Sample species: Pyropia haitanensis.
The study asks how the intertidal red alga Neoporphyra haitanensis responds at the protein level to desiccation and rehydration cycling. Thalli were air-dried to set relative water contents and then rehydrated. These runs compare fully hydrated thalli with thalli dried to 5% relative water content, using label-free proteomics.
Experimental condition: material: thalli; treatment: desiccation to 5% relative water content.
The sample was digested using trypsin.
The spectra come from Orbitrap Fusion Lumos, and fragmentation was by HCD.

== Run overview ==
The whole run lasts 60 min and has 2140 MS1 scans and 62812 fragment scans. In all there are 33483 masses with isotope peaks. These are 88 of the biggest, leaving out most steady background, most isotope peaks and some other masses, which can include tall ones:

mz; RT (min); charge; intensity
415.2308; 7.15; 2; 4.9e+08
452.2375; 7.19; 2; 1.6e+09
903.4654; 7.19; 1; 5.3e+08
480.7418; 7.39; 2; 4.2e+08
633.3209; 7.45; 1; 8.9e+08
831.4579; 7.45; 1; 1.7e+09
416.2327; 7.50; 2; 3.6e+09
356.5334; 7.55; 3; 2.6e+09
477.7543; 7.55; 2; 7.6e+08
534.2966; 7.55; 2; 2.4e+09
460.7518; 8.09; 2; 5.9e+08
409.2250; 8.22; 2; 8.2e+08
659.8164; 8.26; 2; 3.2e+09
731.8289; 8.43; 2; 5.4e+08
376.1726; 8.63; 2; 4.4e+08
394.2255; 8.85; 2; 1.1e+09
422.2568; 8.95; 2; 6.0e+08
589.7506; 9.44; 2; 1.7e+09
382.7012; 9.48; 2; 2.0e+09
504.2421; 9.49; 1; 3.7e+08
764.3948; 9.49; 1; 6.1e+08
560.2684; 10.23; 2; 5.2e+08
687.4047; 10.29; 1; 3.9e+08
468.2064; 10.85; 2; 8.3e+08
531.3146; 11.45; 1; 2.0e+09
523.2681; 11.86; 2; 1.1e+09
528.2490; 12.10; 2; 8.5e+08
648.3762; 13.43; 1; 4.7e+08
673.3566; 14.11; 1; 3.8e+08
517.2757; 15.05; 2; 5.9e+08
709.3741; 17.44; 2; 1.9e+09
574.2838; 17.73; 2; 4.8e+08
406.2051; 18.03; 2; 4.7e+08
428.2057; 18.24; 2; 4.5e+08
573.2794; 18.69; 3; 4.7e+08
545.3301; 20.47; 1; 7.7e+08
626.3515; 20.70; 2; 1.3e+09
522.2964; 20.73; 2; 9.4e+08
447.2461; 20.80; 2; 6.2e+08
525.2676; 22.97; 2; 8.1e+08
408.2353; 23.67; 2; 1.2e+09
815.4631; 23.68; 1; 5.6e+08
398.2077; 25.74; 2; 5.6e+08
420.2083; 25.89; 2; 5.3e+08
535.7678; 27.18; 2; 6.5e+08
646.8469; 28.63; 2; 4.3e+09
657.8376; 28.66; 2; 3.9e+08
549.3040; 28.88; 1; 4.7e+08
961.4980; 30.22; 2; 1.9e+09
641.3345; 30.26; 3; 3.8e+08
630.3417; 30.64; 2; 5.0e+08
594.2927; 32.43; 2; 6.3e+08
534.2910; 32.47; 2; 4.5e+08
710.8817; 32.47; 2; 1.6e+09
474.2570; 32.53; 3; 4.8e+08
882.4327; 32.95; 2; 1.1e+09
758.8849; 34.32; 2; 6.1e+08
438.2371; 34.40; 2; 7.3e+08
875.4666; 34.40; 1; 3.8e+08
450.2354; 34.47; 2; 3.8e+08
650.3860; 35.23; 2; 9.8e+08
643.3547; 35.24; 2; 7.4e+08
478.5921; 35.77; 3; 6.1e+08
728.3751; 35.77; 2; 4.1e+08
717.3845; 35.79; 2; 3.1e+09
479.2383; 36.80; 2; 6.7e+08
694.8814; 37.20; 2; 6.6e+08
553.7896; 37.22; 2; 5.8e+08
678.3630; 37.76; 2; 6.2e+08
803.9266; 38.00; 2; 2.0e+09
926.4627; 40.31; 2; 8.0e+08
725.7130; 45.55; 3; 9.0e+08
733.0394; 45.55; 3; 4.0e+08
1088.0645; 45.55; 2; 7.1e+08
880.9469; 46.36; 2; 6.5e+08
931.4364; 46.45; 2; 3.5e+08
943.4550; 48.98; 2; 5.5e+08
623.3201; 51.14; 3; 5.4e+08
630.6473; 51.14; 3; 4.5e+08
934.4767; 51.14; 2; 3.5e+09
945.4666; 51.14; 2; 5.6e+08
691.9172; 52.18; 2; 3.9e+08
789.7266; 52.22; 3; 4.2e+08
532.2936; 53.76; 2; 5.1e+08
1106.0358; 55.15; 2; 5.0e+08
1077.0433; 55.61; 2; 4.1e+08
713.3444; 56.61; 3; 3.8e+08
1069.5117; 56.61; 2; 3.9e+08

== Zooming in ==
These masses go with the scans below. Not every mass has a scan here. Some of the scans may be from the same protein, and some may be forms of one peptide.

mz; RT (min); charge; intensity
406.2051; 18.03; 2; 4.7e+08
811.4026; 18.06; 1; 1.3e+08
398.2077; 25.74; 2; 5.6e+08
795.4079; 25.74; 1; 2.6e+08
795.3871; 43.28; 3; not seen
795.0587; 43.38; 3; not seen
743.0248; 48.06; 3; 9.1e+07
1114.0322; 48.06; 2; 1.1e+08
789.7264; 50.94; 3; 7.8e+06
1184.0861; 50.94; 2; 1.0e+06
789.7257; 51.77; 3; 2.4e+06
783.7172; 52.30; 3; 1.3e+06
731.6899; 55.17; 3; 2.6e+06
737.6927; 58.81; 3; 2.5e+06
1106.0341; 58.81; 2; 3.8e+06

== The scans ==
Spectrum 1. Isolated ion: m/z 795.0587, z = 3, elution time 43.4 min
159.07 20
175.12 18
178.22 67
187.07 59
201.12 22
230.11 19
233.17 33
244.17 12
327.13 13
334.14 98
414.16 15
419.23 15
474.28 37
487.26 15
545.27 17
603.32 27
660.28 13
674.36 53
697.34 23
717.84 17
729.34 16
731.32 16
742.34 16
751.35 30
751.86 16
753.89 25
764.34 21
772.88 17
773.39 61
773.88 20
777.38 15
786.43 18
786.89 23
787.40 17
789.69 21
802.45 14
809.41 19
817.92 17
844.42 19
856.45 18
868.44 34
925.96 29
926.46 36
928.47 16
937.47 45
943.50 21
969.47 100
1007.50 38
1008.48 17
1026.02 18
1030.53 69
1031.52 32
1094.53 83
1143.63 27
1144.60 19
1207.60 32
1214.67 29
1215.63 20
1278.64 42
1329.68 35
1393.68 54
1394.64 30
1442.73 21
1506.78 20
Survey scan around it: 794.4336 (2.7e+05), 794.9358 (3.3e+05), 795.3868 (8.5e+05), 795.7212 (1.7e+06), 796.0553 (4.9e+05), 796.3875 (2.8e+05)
Annotated peaks:
334.14  b3
1094.53  y10
1030.53  y10-CH4SO
187.07  b2
1393.68  y13
674.36  y6
1278.64  y12
1007.50  y9
474.28  y4
1329.68  y13-CH4SO
868.44  y16++
1207.60  y11
603.32  y5
753.89  y14++
697.34  y13++
943.50  y9-CH4SO
1506.78  y14
159.07  a2
809.41  y15-NH3++
175.12  y1
817.92  y15++
Assignment: GEFLSNTQLDALSSM(+15.99)VAEGNKR [99%]
From: C-phycocyanin beta chain (cpcB, Q1XDB0, Pyropia yezoensis)

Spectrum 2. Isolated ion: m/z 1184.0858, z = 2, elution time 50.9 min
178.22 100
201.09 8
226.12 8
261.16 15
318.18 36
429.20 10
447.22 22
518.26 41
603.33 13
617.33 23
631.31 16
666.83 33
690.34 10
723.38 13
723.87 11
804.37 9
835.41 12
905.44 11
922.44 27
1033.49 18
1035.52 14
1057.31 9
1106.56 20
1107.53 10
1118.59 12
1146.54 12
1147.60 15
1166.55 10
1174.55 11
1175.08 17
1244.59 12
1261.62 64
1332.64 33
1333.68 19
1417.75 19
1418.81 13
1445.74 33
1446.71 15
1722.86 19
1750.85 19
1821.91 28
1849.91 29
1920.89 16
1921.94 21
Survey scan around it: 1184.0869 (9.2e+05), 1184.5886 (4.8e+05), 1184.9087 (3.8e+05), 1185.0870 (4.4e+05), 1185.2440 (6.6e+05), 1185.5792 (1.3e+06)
Annotated peaks:
1261.62  b11
518.26  y5
318.18  y3
666.83  b12++
1445.74  b13
1332.64  b12
1849.91  b17
922.44  y9
617.33  y6
447.22  y4
1106.56  y11
1750.85  b16
1722.86  a16
1417.75  a13
1033.49  b9
1175.08  precursor-H2O++
631.31  b11++
261.16  y2
1035.52  y10
603.33  b5
723.38  b13++
1244.59  b11-NH3
835.41  y8
905.44  b8
429.20  y4-H2O
201.09  int. AE
Assignment: RGEFLSNTQLDALSSMVAEGNK [99%]
From: C-phycocyanin beta chain (cpcB, Q1XDB0, Pyropia yezoensis)

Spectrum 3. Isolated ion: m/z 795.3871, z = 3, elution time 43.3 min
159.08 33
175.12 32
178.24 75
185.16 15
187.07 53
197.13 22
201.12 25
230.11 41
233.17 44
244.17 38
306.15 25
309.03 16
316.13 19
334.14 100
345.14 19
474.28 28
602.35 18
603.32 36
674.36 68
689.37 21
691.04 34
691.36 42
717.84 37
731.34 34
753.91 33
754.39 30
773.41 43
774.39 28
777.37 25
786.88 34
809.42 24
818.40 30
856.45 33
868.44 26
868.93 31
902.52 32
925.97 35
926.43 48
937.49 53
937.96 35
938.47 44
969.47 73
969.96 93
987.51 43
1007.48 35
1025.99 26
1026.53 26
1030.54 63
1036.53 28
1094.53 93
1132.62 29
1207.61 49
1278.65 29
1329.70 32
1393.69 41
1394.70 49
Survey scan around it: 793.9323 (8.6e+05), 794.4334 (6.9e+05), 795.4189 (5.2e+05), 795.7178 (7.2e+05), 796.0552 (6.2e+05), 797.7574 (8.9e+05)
Against scan 1, the neutral mass is about 0.99 Da heavier. The peaks in common include scan 1's y4, y5, y6, y9, y10, y11, y12 and y13. Moved by the same mass, divided by the ion's charge: scan 1's y15++ to 818.40, y16++ to 868.93.
Annotated peaks:
334.14  b3
1094.53  y10
969.47  y18++
674.36  y6
1030.54  y10-CH4SO
187.07  b2
1207.61  y11
1393.69  y13
603.32  y5
1007.48  y9
731.34  b7-H2O
159.08  a2
175.12  y1
868.93  y16++
818.40  y15++
1278.65  y12
474.28  y4
1025.99  y19++
306.15  a3
316.13  b3-H2O
Assignment: GEFLSNTQ(+0.98)LDALSSM(+15.99)VAEGNKR [60%] or GEFLSN(+0.98)TQLDALSSM(+15.99)VAEGNKR [30%]
Positional isomers that this scan does not fully resolve.
From: C-phycocyanin beta chain (cpcB, Q1XDB0, Pyropia yezoensis)

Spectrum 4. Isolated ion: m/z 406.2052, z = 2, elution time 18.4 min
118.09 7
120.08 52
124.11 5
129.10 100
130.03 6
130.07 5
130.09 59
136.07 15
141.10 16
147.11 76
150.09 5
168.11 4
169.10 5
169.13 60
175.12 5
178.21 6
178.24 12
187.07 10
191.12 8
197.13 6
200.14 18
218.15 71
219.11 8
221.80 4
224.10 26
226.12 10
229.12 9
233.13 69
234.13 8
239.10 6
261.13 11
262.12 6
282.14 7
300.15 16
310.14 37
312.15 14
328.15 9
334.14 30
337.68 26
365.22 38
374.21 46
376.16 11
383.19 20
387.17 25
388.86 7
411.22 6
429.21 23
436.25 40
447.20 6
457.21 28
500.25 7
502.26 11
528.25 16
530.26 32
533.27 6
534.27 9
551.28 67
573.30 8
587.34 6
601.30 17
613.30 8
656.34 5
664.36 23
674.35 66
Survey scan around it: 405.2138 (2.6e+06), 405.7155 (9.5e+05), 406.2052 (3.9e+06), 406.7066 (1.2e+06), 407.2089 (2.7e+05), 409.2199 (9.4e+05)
Annotated peaks:
129.10  y1-H2O
147.11  y1
218.15  y2
233.13  a2
551.28  y5
130.09  y1-NH3
120.08  immonium F
374.21  precursor-CH4SO++
436.25  y4
365.22  y3
530.26  b5-CH4SO
334.14  int. DAF
664.36  y6
383.19  b4-CH4SO
200.14  y2-H2O
601.30  b6-CH4SO
300.15  int. LDA
312.15  b3-CH4SO
376.16  b3
261.13  b2
533.27  y5-H2O
197.13  b2-CH4SO
Assignment: M(+15.99)LDAFAK [99%]
From: C-phycocyanin beta chain (cpcB, Q1XDB0, Pyropia yezoensis)

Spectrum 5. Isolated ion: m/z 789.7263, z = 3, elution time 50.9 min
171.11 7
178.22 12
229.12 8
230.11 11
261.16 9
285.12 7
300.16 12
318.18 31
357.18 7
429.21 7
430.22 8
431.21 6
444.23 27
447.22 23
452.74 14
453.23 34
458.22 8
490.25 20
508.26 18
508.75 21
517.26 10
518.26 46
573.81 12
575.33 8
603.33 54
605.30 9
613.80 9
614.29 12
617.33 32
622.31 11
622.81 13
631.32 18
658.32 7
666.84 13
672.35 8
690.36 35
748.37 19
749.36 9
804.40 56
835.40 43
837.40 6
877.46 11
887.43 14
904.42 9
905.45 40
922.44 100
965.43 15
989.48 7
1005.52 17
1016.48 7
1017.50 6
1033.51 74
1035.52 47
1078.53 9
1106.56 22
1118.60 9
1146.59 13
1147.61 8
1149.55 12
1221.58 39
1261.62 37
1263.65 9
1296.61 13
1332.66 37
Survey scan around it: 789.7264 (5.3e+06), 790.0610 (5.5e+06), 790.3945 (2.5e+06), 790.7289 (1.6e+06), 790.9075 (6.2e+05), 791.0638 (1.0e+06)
The same neutral mass as scan 2, in a different charge state and at about the same time. Recurring here: scan 2's y3, y4, y5, y6, y8, y9, y10 and y11.
Annotated peaks:
922.44  y9
1033.51  b9
804.40  b7
603.33  b5
1035.52  y10
518.26  y5
835.40  y8
905.45  b8
1221.58  y12
1332.66  b12
1261.62  b11
690.36  b6
453.23  b8++
617.33  y6
318.18  y3
444.23  b8-H2O++
447.22  y4
1106.56  y11
508.75  b9-NH3++
490.25  b4
748.37  y7
631.32  b11++
508.26  b9-H2O++
1005.52  a9
887.43  b8-H2O
622.81  b11-NH3++
666.84  b12++
1146.59  b10
300.16  int. LDA
573.81  b10++
230.11  int. TQ
877.46  a8
622.31  b11-H2O++
517.26  b9++
904.42  y9-H2O
1118.60  a10
261.16  y2
575.33  a5
672.35  b6-H2O
229.12  int. LD
458.22  int. TQLD
1016.48  b9-NH3
171.11  int. VA
658.32  b12-NH3++
429.21  y4-H2O
357.18  int. QLD
1017.50  y10-H2O
Assignment: RGEFLSNTQLDALSSMVAEGNK [99%]
From: C-phycocyanin beta chain (cpcB, Q1XDB0, Pyropia yezoensis)

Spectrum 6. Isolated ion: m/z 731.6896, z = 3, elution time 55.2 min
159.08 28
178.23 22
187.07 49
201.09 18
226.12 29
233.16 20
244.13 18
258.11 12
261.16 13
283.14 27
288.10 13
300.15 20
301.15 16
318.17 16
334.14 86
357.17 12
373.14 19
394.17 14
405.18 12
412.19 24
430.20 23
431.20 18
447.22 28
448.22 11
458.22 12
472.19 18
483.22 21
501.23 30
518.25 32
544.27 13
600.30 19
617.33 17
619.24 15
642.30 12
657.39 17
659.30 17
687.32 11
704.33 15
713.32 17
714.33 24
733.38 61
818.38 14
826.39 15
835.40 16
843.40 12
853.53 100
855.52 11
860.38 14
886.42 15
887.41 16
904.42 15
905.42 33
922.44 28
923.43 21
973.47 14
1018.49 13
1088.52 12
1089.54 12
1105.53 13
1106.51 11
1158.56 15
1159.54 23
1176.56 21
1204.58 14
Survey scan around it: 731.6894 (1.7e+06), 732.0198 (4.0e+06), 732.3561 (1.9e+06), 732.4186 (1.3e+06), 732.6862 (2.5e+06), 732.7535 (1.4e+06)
Annotated peaks: none
Assignment: no peptide assigned

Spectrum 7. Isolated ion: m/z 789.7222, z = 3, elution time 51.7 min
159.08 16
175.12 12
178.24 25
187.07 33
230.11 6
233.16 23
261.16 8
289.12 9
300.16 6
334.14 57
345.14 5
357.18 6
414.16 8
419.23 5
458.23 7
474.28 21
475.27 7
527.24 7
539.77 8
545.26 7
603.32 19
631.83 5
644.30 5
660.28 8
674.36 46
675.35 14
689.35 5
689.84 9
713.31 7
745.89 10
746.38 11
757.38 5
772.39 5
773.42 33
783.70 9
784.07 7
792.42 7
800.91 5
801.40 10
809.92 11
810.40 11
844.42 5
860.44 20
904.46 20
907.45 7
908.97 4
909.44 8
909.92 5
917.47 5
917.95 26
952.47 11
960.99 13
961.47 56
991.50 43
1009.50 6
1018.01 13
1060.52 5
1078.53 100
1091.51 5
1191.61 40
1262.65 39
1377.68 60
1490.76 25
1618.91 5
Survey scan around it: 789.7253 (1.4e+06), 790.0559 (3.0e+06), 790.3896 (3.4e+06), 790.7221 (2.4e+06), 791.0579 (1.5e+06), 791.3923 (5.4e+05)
Compared with scan 1, the neutral mass is about 16.01 Da lighter. The peaks in common include that scan's b2, b3, y1, y4, y5 and y6. Shifted by that mass: scan 1's y9 to 991.50, y10 to 1078.53, y11 to 1191.61, y12 to 1262.65, y13 to 1377.68.
Annotated peaks:
1078.53  y10
1377.68  y13
334.14  b3
674.36  y6
991.50  y9
1191.61  y11
1262.65  y12
773.42  y7
187.07  b2
1490.76  y14
233.16  int. FL-CO
474.28  y4
860.44  y16++
904.46  y8
603.32  y5
159.08  a2
960.99  y18++
175.12  y1
809.92  y15++
952.47  y18-NH3++
745.89  y14++
801.40  y15-NH3++
261.16  int. FL
539.77  y10++
458.23  int. TQLD
300.16  int. LDA
357.18  int. QLD
230.11  int. TQ
631.83  y12++
1060.52  y10-H2O
689.35  y13++
800.91  y15-H2O++
917.47  y17++
Assignment: GEFLSNTQLDALSSMVAEGNKR [90%]
From: C-phycocyanin beta chain (cpcB, Q1XDB0, Pyropia yezoensis)

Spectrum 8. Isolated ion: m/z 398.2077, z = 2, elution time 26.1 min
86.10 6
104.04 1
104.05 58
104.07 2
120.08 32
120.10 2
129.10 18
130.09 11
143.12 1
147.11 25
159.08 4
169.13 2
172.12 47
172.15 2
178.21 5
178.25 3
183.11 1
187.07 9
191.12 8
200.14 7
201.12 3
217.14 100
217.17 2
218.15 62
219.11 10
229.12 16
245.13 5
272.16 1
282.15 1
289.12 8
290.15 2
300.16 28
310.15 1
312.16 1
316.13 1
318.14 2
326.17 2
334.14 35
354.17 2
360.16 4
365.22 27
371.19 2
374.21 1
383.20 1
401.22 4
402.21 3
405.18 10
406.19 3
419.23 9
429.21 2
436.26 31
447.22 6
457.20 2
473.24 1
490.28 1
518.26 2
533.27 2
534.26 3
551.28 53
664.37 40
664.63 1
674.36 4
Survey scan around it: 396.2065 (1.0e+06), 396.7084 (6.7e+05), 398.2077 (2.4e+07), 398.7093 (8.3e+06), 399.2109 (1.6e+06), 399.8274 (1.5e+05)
Relative to scan 4, this peptide measures about 16.00 Da lighter. Shared peaks include that scan's y1, y2, y3, y4, y5 and y6. Shifted by that mass: scan 4's b2 to 245.13, b3 to 360.16.
Annotated peaks:
217.14  a2
218.15  y2
104.05  immonium M
551.28  y5
664.37  y6
334.14  int. DAF
120.08  immonium F
436.26  y4
300.16  int. LDA
365.22  y3
147.11  y1
129.10  y1-H2O
229.12  int. LD
130.09  y1-NH3
405.18  int. DAFA
219.11  int. AF
419.23  y4-NH3
187.07  int. DA
191.12  int. AF-CO
200.14  y2-H2O
86.10  immonium L/I
447.22  int. LDAF
245.13  b2
159.08  int. DA-CO
360.16  b3
534.26  y5-NH3
201.12  y2-NH3
290.15  int. AFA
533.27  y5-H2O
Assignment: MLDAFAK [99%]
From: C-phycocyanin beta chain (cpcB, Q1XDB0, Pyropia yezoensis)

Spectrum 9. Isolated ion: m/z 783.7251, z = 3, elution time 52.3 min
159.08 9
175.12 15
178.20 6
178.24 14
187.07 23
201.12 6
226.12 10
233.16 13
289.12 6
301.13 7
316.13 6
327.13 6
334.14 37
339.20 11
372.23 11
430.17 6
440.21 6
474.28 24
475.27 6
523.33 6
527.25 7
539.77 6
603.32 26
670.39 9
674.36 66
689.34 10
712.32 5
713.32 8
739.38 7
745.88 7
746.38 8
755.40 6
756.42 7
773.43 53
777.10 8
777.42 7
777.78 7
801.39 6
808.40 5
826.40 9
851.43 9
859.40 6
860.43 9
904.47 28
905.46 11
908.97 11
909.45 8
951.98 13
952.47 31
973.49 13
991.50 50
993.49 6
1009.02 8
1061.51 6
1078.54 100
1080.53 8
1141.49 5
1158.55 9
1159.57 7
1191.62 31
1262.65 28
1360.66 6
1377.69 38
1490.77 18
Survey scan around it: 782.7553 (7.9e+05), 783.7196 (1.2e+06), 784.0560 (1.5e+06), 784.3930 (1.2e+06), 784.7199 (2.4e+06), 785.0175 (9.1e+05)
Against scan 7, the neutral mass is about 17.99 Da lighter. Shared peaks include that scan's y10, y10++, y11, y12, y13, y13++, y14 and y14++. Shifted by that mass, divided by the ion's charge: scan 7's y16++ to 851.43, y18++ to 951.98.
Annotated peaks:
1078.54  y10
674.36  y6
773.43  y7
991.50  y9
1377.69  y13
334.14  b3
1191.62  y11
1262.65  y12
904.47  y8
603.32  y5
474.28  y4
187.07  b2
1490.77  y14
175.12  y1
951.98  y18++
973.49  y9-H2O
689.34  y13++
159.08  a2
851.43  y16++
1158.55  b11
746.38  y14++ isotope
713.32  b7-H2O
745.88  y14++
859.40  b8
1061.51  y10-NH3
801.39  y15-NH3++
1360.66  y13-NH3
539.77  y10++
201.12  int. LS
316.13  b3-H2O
Assignment: GEFLSNT(-18.01)QLDALSSMVAEGNKR [70%] or GEFLS(-18.01)NTQLDALSSMVAEGNKR [15%]
Positional isomers that this scan does not fully resolve.
From: C-phycocyanin beta chain (cpcB, Q1XDB0, Pyropia yezoensis)

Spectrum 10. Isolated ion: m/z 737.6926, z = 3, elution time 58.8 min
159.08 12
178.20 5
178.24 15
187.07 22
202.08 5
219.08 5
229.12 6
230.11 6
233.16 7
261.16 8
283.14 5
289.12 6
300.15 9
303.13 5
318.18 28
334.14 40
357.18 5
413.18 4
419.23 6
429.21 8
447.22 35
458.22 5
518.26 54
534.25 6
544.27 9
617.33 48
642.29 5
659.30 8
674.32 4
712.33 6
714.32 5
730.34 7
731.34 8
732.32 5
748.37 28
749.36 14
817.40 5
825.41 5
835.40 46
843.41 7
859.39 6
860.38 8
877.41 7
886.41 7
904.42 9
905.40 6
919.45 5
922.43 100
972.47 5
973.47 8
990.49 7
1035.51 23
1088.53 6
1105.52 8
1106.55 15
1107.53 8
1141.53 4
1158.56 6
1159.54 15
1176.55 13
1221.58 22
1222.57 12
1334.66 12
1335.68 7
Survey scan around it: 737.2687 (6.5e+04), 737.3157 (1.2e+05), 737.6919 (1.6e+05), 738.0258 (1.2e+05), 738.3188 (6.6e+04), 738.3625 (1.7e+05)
Compared with scan 7, this peptide measures about 156.09 Da lighter. Shared peaks include scan 7's b2 and b3. Shifted by that mass: scan 7's y6 to 518.26 (y5 here), y7 to 617.33 (y6 here), y8 to 748.37 (y7 here), y9 to 835.40 (y8 here), y10 to 922.43 (y9 here).
Annotated peaks:
922.43  y9
518.26  y5
617.33  y6
835.40  y8
334.14  b3
447.22  b4
748.37  y7
318.18  y3
1035.51  y10
187.07  b2
1221.58  y12
1159.54  b11-NH3
1106.55  y11
1176.55  b11
159.08  a2
1334.66  y13
904.42  y9-H2O
300.15  int. LDA
261.16  y2
973.47  b9-NH3
860.38  b8-NH3
1105.52  b10
429.21  b4-H2O
731.34  b7-H2O
990.49  b9
877.41  b8
730.34  y7-H2O
419.23  a4
230.11  int. TQ
534.25  b5
905.40  y9-NH3
229.12  int. LD
859.39  b8-H2O
1158.56  b11-H2O
1088.53  y11-H2O
732.32  b7-NH3
972.47  b9-H2O
357.18  int. QLD
202.08  int. SN
303.13  int. SNT
458.22  int. TQLD
219.08  int. SM
Assignment: GEFLSNTQLDALSSMVAEGNK [99%]
From: C-phycocyanin beta chain (cpcB, Q1XDB0, Pyropia yezoensis)

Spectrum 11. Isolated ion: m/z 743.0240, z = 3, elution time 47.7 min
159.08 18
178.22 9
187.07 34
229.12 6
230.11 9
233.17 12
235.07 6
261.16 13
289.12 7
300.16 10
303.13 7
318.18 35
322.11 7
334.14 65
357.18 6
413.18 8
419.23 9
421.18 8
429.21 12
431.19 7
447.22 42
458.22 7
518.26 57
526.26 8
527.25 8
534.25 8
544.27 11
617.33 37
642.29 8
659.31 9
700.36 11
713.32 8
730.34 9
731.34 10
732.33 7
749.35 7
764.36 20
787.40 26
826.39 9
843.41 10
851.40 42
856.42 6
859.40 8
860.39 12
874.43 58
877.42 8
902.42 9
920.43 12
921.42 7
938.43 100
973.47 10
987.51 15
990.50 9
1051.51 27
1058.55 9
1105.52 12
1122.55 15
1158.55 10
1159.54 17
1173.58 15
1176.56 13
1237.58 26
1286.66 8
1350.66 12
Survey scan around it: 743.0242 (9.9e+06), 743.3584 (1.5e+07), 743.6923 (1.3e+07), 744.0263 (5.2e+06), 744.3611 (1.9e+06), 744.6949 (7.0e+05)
Against scan 10, this peptide measures about 15.99 Da heavier. Shared peaks include scan 10's b5, b9, b10, b11, y2, y3, y5 and y6. Moved by the same mass: that scan's y7 to 764.36, y8 to 851.40, y9 to 938.43, y10 to 1051.51, y11 to 1122.55.
Annotated peaks:
938.43  y9
334.14  b3
874.43  y9-CH4SO
518.26  y5
851.40  y8
447.22  b4
617.33  y6
318.18  y3
187.07  b2
1051.51  y10
1237.58  y12
787.40  y8-CH4SO
764.36  y7
159.08  a2
1159.54  b11-NH3
1173.58  y12-CH4SO
1122.55  y11
987.51  y10-CH4SO
1176.56  b11
261.16  y2
1350.66  y13
1105.52  b10
429.21  b4-H2O
860.39  b8-NH3
700.36  y7-CH4SO
300.16  int. LDA
731.34  b7-H2O
1158.55  b11-H2O
973.47  b9-NH3
230.11  int. TQ
1058.55  y11-CH4SO
419.23  a4
990.50  b9
859.40  b8-H2O
421.18  int. SSM(+15.99)V
534.25  b5
526.26  y10++
1286.66  y13-CH4SO
749.35  b7
458.22  int. TQLD
303.13  int. SNT
732.33  b7-NH3
431.19  int. SNTQ
322.11  int. SSM(+15.99)
229.12  int. LD
235.07  int. SM(+15.99)
357.18  int. QLD
Assignment: GEFLSNTQLDALSSM(+15.99)VAEGNK [99%]
From: C-phycocyanin beta chain (cpcB, Q1XDB0, Pyropia yezoensis)

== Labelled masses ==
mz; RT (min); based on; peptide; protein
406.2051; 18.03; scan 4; M(+15.99)LDAFAK; cpcB
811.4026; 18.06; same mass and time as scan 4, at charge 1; M(+15.99)LDAFAK; cpcB
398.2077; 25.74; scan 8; MLDAFAK; cpcB
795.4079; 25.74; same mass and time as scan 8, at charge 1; MLDAFAK; cpcB
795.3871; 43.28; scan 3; GEFLSNTQ(+0.98)LDALSSM(+15.99)VAEGNKR (site uncertain); cpcB
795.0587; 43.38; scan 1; GEFLSNTQLDALSSM(+15.99)VAEGNKR; cpcB
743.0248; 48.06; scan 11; GEFLSNTQLDALSSM(+15.99)VAEGNK; cpcB
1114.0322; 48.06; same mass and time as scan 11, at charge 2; GEFLSNTQLDALSSM(+15.99)VAEGNK; cpcB
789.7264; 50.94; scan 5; RGEFLSNTQLDALSSMVAEGNK; cpcB
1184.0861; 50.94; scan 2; RGEFLSNTQLDALSSMVAEGNK; cpcB
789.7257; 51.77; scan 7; GEFLSNTQLDALSSMVAEGNKR; cpcB
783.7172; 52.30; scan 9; GEFLSNT(-18.01)QLDALSSMVAEGNKR (site uncertain); cpcB
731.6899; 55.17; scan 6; unassigned; -
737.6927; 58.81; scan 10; GEFLSNTQLDALSSMVAEGNK; cpcB
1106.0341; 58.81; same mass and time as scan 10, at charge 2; GEFLSNTQLDALSSMVAEGNK; cpcB

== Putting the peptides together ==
- Scans 1, 2, 3, 4, 5, 7, 8, 9, 10 and 11: 4 peptides of C-phycocyanin beta chain (cpcB, Q1XDB0, Pyropia yezoensis). These scans cover residues 1-7 and 15-37 of its 172 residues.